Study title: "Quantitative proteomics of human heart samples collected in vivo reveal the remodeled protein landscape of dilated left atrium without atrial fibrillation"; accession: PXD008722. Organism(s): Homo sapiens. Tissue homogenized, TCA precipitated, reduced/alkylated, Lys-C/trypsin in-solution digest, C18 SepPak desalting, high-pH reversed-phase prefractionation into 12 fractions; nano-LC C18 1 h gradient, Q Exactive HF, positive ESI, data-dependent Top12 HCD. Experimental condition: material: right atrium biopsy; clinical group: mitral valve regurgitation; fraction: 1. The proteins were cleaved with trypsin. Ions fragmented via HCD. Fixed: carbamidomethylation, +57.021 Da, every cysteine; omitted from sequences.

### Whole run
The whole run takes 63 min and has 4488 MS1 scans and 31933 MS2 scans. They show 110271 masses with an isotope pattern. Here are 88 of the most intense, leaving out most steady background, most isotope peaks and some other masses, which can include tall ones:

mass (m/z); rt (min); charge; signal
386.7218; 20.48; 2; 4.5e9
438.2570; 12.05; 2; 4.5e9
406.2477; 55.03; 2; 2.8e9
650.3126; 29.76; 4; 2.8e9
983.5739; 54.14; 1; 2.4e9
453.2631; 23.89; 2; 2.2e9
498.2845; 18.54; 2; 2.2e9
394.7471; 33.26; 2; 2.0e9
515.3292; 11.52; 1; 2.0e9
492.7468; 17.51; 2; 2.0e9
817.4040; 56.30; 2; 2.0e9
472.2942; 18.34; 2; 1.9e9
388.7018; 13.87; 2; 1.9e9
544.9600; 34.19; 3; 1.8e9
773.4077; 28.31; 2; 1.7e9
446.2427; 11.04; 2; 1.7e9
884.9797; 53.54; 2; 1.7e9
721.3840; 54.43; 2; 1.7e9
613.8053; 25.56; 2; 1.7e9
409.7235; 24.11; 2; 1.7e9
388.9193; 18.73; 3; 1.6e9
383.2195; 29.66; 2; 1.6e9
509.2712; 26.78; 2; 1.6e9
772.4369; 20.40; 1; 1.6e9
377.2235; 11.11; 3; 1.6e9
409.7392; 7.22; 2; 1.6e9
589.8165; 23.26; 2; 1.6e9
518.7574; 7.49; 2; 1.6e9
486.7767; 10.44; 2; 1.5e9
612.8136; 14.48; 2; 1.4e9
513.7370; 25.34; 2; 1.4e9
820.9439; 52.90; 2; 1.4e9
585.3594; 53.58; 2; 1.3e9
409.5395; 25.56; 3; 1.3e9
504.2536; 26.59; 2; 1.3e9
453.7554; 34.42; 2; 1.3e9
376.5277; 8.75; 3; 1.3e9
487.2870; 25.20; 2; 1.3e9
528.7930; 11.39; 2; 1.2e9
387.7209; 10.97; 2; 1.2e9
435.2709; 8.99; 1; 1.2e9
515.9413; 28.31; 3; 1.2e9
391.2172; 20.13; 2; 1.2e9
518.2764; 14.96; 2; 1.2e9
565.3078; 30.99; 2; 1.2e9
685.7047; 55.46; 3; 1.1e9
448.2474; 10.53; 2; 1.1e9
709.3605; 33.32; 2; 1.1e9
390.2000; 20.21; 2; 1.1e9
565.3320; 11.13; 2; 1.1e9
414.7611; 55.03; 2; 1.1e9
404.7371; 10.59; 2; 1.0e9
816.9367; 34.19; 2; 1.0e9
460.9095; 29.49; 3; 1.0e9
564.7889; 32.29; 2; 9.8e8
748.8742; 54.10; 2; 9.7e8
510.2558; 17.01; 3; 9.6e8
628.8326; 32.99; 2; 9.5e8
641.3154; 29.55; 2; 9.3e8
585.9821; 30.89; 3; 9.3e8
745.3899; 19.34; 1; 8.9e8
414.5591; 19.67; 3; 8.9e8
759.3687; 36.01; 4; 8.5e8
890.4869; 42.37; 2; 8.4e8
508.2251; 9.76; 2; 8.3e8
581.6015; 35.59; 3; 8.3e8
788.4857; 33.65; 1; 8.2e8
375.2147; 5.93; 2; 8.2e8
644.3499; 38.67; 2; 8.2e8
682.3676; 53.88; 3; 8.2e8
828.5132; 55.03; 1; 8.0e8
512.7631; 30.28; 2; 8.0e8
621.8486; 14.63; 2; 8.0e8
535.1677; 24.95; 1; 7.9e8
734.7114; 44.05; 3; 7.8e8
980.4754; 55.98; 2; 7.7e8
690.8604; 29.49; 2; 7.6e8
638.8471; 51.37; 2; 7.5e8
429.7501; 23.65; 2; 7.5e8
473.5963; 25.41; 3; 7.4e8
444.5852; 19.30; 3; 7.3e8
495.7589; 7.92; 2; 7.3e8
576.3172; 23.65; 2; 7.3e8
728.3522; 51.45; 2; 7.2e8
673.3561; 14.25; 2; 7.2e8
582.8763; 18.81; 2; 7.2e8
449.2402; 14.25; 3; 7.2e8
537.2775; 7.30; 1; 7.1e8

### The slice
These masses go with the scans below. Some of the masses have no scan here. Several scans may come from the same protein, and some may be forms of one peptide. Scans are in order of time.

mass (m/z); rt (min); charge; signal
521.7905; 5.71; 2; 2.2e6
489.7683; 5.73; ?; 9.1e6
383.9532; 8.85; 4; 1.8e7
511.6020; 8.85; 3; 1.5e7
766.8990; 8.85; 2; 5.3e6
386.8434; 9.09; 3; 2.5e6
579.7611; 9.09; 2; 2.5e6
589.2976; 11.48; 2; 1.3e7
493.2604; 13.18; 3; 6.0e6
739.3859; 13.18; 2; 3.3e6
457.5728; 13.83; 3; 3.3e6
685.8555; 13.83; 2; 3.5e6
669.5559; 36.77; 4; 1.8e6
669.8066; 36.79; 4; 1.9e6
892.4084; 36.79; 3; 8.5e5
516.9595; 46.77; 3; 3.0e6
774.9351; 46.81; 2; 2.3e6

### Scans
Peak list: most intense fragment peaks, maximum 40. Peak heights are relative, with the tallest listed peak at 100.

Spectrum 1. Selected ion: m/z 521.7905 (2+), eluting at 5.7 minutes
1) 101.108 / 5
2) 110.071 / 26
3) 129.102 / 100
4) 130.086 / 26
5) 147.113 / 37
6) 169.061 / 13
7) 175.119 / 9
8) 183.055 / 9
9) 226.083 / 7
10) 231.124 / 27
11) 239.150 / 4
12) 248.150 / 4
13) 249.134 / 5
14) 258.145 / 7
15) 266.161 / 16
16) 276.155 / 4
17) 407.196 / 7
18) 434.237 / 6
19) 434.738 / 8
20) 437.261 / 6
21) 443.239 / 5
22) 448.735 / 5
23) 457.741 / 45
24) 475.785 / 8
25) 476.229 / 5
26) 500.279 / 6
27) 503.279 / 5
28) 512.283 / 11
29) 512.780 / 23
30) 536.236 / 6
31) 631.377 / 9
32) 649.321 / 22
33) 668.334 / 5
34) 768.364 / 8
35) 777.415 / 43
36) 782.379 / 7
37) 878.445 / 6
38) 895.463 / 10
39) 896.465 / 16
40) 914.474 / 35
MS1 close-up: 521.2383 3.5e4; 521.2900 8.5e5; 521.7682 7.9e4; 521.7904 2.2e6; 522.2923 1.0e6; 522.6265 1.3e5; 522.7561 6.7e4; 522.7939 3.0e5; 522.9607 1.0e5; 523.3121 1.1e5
Assigned peaks: 147.113: y1; 276.155: y2; 407.196: y3; 536.236: y4; 649.321: y5; 777.415: y6; 914.474: y7; 457.741: y7++; 266.161: b2; 896.465: b7; 448.735: b7++; 129.102: y1-H2O; 130.086: y1-NH3; 258.145: y2-H2O; 248.150: b2-H2O; 249.134: b2-NH3; 101.108: a1; 512.780: p-H2O++; 110.071: immonium H
Rank 1: KHKLEMEK
Probability: 99%
Other candidates: none in contention
Source protein: Nexilin (NEXN, Q0ZGT2)

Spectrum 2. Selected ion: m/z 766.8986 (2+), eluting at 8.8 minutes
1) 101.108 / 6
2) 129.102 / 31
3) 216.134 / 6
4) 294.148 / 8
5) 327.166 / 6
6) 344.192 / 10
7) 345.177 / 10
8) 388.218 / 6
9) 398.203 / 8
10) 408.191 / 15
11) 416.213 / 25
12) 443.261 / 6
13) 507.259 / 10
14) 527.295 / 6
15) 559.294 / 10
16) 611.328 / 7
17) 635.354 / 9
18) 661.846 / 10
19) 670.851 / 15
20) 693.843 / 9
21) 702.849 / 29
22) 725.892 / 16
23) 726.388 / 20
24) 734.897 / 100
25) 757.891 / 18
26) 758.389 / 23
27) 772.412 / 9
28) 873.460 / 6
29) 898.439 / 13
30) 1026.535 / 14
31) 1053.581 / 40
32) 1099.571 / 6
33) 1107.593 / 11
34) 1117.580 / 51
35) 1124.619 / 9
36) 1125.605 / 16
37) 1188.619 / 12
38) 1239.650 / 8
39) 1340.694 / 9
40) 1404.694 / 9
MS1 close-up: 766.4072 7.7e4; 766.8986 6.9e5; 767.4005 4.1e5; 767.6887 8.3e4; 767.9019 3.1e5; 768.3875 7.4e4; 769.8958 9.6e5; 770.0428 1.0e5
Assigned peaks: 294.148: y2; 408.191: y3; 507.259: y4; 635.354: y5; 772.412: y6; 873.460: y7; 1117.580: y9; 559.294: y9++; 1188.619: y10; 1404.694: y12; 702.849: y12++; 216.134: b2; 345.177: b3; 416.213: b4; 898.439: b8; 1026.535: b9; 1125.605: b10; 1239.650: b11; 693.843: b12++; 129.102: y1-H2O; 344.192: y3-CH4SO; 443.261: y4-CH4SO; 1053.581: y9-CH4SO; 1099.571: y9-H2O; 527.295: y9-CH4SO++; 1124.619: y10-CH4SO; 1340.694: y12-CH4SO; 670.851: y12-CH4SO++; 327.166: b3-H2O; 398.203: b4-H2O; 1107.593: b10-H2O; 611.328: b11-H2O++; 101.108: a1; 388.218: a4; 734.897: p-CH4SO++; 757.891: p-H2O++; 758.389: p-NH3++
Rank 1: KSEAPFTHKVNM[Oxidation]K
Probability: 99%
Other candidates: none in contention
Source protein: Nexilin (NEXN, Q0ZGT2)

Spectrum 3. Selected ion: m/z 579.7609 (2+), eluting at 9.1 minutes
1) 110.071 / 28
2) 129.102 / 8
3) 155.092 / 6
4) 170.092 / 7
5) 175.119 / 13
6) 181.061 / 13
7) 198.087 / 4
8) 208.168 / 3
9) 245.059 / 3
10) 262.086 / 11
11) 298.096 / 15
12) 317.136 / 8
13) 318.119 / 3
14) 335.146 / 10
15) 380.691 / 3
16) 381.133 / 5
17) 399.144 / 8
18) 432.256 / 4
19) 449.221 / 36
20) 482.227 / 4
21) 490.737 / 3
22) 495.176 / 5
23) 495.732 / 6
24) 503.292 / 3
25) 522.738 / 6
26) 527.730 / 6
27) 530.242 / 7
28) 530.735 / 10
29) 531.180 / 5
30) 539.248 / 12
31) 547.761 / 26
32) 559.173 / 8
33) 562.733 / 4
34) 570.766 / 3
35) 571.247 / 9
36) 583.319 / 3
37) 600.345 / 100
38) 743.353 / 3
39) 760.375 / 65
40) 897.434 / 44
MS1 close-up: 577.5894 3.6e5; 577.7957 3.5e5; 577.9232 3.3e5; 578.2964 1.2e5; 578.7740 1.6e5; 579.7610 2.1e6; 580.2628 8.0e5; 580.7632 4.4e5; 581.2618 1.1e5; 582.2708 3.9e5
Assigned peaks: 175.119: y1; 432.256: y4; 503.292: y5; 600.345: y6; 760.375: y7; 380.691: y7++; 897.434: y8; 449.221: y8++; 522.738: y9++; 262.086: b2; 399.144: b3; 559.173: b4; 583.319: y6-NH3; 743.353: y7-NH3; 490.737: y9-CH4SO++; 198.087: b2-CH4SO; 245.059: b2-NH3; 335.146: b3-CH4SO; 381.133: b3-H2O; 495.176: b4-CH4SO; 531.180: a4; 547.761: p-CH4SO++; 571.247: p-NH3++; 298.096: HC internal; 110.071: immonium H
Rank 1: NM[Oxidation]HCPASGIR
Probability: 99%
Other candidates: none in contention
Source protein: SPRY domain-containing protein 7 (SPRYD7, Q5W111)

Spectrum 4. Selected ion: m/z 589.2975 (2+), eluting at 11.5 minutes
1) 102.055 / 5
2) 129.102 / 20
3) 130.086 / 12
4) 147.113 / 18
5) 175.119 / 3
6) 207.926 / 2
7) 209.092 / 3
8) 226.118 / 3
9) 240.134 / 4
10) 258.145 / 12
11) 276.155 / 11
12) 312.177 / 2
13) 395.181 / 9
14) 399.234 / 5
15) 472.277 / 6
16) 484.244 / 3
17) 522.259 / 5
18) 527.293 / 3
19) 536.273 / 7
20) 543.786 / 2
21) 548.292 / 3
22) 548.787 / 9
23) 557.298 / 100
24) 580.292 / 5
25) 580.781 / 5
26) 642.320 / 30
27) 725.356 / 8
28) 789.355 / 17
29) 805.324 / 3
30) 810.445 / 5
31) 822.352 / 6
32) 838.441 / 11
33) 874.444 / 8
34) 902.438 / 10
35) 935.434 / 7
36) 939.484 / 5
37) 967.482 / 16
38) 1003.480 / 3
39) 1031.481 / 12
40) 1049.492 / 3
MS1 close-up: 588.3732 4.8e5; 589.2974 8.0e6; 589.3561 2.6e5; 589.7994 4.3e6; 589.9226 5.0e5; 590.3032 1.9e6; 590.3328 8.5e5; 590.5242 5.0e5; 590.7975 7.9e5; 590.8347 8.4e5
Assigned peaks: 147.113: y1; 276.155: y2; 536.273: y4; 399.234: b3; 527.293: b4; 642.320: b5; 789.355: b6; 395.181: b6++; 902.438: b7; 1031.481: b8; 129.102: y1-H2O; 130.086: y1-NH3; 258.145: y2-H2O; 472.277: y4-CH4SO; 1003.480: y8-H2O; 725.356: b6-CH4SO; 838.441: b7-CH4SO; 967.482: b8-CH4SO; 874.444: a7; 557.298: p-CH4SO++; 580.292: p-H2O++; 580.781: p-NH3++; 102.055: immonium E
Rank 1: RIEQDM[Oxidation]LEK
Probability: 99%
Other candidates: none in contention
Source protein: Nexilin (NEXN, Q0ZGT2)

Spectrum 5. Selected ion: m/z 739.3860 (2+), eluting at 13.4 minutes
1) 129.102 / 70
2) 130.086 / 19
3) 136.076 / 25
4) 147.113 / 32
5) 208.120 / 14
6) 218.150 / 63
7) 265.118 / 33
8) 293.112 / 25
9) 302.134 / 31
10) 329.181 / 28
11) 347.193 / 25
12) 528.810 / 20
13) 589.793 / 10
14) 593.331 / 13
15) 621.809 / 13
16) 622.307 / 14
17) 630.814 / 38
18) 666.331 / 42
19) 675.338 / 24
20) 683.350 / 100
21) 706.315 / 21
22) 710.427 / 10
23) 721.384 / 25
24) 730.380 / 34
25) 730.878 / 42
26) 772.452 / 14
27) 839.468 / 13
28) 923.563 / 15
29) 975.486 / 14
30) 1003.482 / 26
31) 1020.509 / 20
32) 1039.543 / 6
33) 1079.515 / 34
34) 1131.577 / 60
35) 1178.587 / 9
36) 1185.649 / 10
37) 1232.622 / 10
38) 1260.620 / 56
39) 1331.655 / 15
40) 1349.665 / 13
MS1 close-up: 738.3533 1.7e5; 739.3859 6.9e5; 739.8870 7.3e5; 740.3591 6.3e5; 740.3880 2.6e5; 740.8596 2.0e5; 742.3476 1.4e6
Assigned peaks: 147.113: y1; 218.150: y2; 347.193: y3; 772.452: y7; 528.810: y9++; 1185.649: y10; 593.331: y10++; 293.112: b2; 706.315: b5; 1003.482: b8; 1131.577: b9; 1260.620: b10; 630.814: b10++; 1331.655: b11; 666.331: b11++; 129.102: y1-H2O; 130.086: y1-NH3; 329.181: y3-H2O; 621.809: b10-H2O++; 265.118: a2; 975.486: a8; 1232.622: a10; 730.380: p-H2O++; 730.878: p-NH3++; 136.076: immonium Y; 622.307: b10-H2O++ iso1
Rank 1: YEEQRPSLKEAK
Probability: 99%
Other candidates: none in contention
Source protein: Nexilin (NEXN, Q0ZGT2)

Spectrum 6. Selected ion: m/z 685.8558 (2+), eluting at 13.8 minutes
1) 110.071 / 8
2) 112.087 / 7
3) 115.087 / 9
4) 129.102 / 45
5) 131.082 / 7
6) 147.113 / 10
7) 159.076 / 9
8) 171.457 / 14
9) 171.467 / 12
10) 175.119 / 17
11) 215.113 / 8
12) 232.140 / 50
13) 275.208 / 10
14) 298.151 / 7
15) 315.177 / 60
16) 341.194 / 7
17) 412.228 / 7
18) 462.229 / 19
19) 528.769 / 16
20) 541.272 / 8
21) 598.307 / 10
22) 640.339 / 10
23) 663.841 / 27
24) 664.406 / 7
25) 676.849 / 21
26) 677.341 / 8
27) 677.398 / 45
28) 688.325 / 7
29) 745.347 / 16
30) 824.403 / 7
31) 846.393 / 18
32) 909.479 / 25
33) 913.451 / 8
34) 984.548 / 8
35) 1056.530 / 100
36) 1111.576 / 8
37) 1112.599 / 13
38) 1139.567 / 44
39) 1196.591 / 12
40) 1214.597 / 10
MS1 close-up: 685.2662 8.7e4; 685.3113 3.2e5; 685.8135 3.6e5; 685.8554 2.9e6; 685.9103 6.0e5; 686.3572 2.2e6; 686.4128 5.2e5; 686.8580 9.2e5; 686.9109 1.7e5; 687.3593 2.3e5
Assigned peaks: 175.119: y1; 232.140: y2; 462.229: y4; 688.325: y6; 745.347: y7; 846.393: y8; 1056.530: y10; 528.769: y10++; 159.076: b2; 315.177: b3; 412.228: b4; 909.479: b9; 1139.567: b11; 1196.591: b12; 215.113: y2-NH3; 598.307: y11-NH3++; 298.151: b3-NH3; 131.082: a2; 1111.576: a11; 676.849: p-H2O++; 677.341: p-NH3++; 112.087: immonium R-NH3
Rank 1: SARPLTGPETEGR
Probability: 99%
Other candidates: none in contention
Source protein: Rho guanine nucleotide exchange factor 17 (ARHGEF17, Q96PE2)

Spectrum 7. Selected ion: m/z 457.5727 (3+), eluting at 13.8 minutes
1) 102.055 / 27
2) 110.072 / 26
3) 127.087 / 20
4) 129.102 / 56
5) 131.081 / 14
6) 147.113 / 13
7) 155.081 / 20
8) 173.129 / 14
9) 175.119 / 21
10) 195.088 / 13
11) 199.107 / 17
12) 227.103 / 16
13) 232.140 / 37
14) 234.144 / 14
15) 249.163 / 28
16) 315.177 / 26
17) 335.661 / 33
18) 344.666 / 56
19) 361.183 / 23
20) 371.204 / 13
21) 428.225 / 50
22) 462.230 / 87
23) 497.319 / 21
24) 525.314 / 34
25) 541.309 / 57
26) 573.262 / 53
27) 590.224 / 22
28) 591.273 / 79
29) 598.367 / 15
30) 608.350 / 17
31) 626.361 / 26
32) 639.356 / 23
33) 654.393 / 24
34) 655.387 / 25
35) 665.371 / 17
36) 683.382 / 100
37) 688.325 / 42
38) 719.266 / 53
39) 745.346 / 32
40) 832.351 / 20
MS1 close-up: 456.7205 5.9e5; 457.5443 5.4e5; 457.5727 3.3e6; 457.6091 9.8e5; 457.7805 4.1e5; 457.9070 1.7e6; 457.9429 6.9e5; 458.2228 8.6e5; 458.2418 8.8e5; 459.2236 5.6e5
Same neutral mass as scan 6, at another charge and at about the same time. The peaks in common include scan 6's b3, y1, y2, y4, y6 and y7.
Assigned peaks: 175.119: y1; 232.140: y2; 361.183: y3; 462.230: y4; 591.273: y5; 688.325: y6; 344.666: y6++; 745.346: y7; 315.177: b3; 525.314: b5; 626.361: b6; 683.382: b7; 573.262: y5-H2O; 335.661: y6-H2O++; 608.350: b6-H2O; 665.371: b7-H2O; 131.081: a2; 497.319: a5; 598.367: a6; 655.387: a7; 127.087: GP-CO internal; 155.081: GP internal; 199.107: PE-CO internal; 227.103: PE internal; 102.055: immonium E
Rank 1: SARPLTGPETEGR
Probability: 99%
Other candidates: none in contention
Source protein: Rho guanine nucleotide exchange factor 17 (ARHGEF17, Q96PE2)
Another precursor seems to contribute: KGDECELLGHSK (3+), giving 147.113: y1; 234.144: y2; 371.204: y3; 428.225: y4; 541.309: y5; 590.224: b5; 654.393: y6; 719.266: b6; 832.351: b7

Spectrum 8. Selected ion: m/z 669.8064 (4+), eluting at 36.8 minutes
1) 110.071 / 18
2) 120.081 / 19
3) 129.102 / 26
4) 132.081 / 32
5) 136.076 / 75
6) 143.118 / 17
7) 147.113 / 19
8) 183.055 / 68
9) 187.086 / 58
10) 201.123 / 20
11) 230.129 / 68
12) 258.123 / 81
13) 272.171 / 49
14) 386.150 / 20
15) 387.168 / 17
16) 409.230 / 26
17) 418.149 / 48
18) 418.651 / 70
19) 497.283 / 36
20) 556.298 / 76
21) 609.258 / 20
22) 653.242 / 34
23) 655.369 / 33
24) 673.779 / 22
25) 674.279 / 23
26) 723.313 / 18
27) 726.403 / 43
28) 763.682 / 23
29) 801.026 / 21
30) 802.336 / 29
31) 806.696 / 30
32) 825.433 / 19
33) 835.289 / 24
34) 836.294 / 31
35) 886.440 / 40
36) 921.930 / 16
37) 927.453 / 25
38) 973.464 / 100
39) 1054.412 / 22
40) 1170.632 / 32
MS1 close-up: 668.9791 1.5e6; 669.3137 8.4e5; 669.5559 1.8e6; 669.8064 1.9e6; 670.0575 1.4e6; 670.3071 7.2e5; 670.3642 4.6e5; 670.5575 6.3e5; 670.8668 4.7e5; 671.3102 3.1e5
Assigned peaks: 272.171: y2; 409.230: y3; 556.298: y4; 655.369: y5; 726.403: y6; 886.440: y7; 973.464: y8; 763.682: y19+++; 806.696: y20+++; 258.123: b2; 387.168: b3; 802.336: b13++; 674.279: b17+++; 230.129: a2; 110.071: immonium H; 120.081: immonium F; 136.076: immonium Y
Rank 1: AWEVDTCRGHYNNVSCAVFHPR picked at isotope +1
Probability: 90%
Other candidates: none in contention
Source protein: Coatomer subunit alpha (COPA, P53621)

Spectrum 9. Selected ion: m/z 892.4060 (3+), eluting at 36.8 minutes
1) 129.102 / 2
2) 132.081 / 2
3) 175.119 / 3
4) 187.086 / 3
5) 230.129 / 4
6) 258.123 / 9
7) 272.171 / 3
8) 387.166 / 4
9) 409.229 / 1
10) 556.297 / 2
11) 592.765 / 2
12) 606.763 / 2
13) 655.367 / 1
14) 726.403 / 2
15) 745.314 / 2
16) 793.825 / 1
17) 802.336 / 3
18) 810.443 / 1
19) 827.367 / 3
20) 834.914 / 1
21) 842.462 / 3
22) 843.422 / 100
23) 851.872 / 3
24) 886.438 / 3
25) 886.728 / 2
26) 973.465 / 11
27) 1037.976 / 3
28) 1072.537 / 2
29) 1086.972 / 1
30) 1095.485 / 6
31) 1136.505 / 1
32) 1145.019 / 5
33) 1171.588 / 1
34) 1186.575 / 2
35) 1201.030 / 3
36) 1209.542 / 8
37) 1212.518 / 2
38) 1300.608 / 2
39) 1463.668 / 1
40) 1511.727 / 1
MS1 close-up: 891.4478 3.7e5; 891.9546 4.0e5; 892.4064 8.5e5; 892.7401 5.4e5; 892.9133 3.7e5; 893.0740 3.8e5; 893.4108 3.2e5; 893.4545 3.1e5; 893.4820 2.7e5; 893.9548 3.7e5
Assigned peaks: 175.119: y1; 272.171: y2; 409.229: y3; 556.297: y4; 655.367: y5; 726.403: y6; 886.438: y7; 973.465: y8; 1072.537: y9; 1186.575: y10; 1300.608: y11; 1037.976: y17++; 1095.485: y18++; 1145.019: y19++; 1209.542: y20++; 258.123: b2; 387.166: b3; 1212.518: b10; 606.763: b10++; 745.314: b12++; 802.336: b13++; 851.872: b14++; 1086.972: y18-NH3++; 1136.505: y19-NH3++; 1201.030: y20-NH3++; 793.825: b13-NH3++; 230.129: a2; 886.728: p-NH3+++
Rank 1: AWEVDTCRGHYNNVSCAVFHPR
Probability: 99%
Other candidates: none in contention
Source protein: Coatomer subunit alpha (COPA, P53621)

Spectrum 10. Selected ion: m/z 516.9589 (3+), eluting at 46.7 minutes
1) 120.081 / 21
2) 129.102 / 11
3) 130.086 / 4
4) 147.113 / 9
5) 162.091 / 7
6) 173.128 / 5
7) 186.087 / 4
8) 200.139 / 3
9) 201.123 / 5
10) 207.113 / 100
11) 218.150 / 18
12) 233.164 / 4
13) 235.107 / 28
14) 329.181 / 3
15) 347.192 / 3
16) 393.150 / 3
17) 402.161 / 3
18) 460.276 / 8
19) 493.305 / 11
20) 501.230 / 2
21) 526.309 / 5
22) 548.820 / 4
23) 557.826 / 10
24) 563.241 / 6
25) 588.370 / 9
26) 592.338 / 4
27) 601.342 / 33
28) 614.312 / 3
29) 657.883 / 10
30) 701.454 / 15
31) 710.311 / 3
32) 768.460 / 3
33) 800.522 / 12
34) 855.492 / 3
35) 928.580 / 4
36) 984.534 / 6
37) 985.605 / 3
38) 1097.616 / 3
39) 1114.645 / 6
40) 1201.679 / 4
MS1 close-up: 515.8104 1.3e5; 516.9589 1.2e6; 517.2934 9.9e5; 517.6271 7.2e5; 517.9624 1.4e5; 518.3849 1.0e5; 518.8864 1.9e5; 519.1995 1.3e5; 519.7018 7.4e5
Assigned peaks: 147.113: y1; 218.150: y2; 347.192: y3; 460.276: y4; 588.370: y5; 701.454: y6; 800.522: y7; 928.580: y8; 985.605: y9; 493.305: y9++; 1114.645: y10; 557.826: y10++; 1201.679: y11; 601.342: y11++; 657.883: y12++; 235.107: b2; 129.102: y1-H2O; 130.086: y1-NH3; 200.139: y2-H2O; 201.123: y2-NH3; 329.181: y3-H2O; 1097.616: y10-NH3; 548.820: y10-H2O++; 592.338: y11-H2O++; 207.113: a2; 186.087: GQ internal; 402.161: SQ[Deamidated]GQ internal; 120.081: immonium F
Rank 1: SFLSQ[Deamidated]GQVLKLEAK
Probability: 99%
Other candidates: none in contention
Source protein: ATP synthase peripheral stalk subunit OSCP, mitochondrial (ATP5PO, P48047)

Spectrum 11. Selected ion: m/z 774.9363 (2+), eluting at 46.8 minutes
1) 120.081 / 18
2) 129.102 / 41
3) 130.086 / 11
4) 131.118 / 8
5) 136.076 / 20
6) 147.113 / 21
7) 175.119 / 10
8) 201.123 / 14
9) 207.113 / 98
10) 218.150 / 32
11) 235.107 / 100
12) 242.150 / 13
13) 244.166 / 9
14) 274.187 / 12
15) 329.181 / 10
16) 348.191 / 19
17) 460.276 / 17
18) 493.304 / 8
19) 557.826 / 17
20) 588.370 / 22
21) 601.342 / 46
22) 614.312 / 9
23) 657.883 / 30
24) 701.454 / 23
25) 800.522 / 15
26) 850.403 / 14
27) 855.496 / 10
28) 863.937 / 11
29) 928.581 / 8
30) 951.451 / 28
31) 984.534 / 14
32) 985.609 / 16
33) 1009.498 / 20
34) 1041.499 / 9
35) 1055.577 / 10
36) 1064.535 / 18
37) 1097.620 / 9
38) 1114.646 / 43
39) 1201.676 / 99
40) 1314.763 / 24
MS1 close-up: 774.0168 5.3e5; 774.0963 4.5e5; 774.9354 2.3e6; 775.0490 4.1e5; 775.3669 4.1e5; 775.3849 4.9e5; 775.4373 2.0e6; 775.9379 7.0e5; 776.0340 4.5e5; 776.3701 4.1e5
Same neutral mass as scan 10, in a different charge state and at about the same time. The peaks in common include that scan's y8, y9, y9++, y10, y10++, y11, y11++ and y12++.
Assigned peaks: 147.113: y1; 218.150: y2; 460.276: y4; 588.370: y5; 701.454: y6; 800.522: y7; 928.581: y8; 985.609: y9; 493.304: y9++; 1114.646: y10; 557.826: y10++; 1201.676: y11; 601.342: y11++; 1314.763: y12; 657.883: y12++; 235.107: b2; 348.191: b3; 129.102: y1-H2O; 130.086: y1-NH3; 201.123: y2-NH3; 329.181: y3-H2O; 1097.620: y10-NH3; 207.113: a2; 120.081: immonium F
Rank 1: SFLSQ[Deamidated]GQVLKLEAK
Probability: 99%
Other candidates: none in contention
Source protein: ATP synthase peripheral stalk subunit OSCP, mitochondrial (ATP5PO, P48047)

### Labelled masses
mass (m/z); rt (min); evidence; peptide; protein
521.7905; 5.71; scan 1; KHKLEMEK; NEXN
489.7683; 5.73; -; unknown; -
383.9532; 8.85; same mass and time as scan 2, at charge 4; KSEAPFTHKVNM[Oxidation]K; NEXN
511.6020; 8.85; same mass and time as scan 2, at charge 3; KSEAPFTHKVNM[Oxidation]K; NEXN
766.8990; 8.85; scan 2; KSEAPFTHKVNM[Oxidation]K; NEXN
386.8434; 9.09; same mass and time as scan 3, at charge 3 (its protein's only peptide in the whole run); NM[Oxidation]HCPASGIR; SPRYD7 (rests on one peptide)
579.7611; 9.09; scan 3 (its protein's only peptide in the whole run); NM[Oxidation]HCPASGIR; SPRYD7 (rests on one peptide)
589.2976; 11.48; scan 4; RIEQDM[Oxidation]LEK; NEXN
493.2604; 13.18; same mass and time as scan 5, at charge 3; YEEQRPSLKEAK; NEXN
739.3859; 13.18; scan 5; YEEQRPSLKEAK; NEXN
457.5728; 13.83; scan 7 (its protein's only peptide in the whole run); SARPLTGPETEGR; ARHGEF17 (rests on one peptide)
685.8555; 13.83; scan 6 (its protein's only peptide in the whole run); SARPLTGPETEGR; ARHGEF17 (rests on one peptide)
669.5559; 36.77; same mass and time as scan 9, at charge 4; AWEVDTCRGHYNNVSCAVFHPR; COPA
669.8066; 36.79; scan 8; AWEVDTCRGHYNNVSCAVFHPR picked at isotope +1; COPA
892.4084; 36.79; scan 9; AWEVDTCRGHYNNVSCAVFHPR; COPA
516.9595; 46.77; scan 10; SFLSQ[Deamidated]GQVLKLEAK; ATP5PO
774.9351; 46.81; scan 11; SFLSQ[Deamidated]GQVLKLEAK; ATP5PO

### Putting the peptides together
- Scans 1, 2, 4 and 5: 4 peptides of Nexilin (NEXN, Q0ZGT2). These scans cover residues 128-136, 212-223, 398-405 and 502-514 of its 675 residues.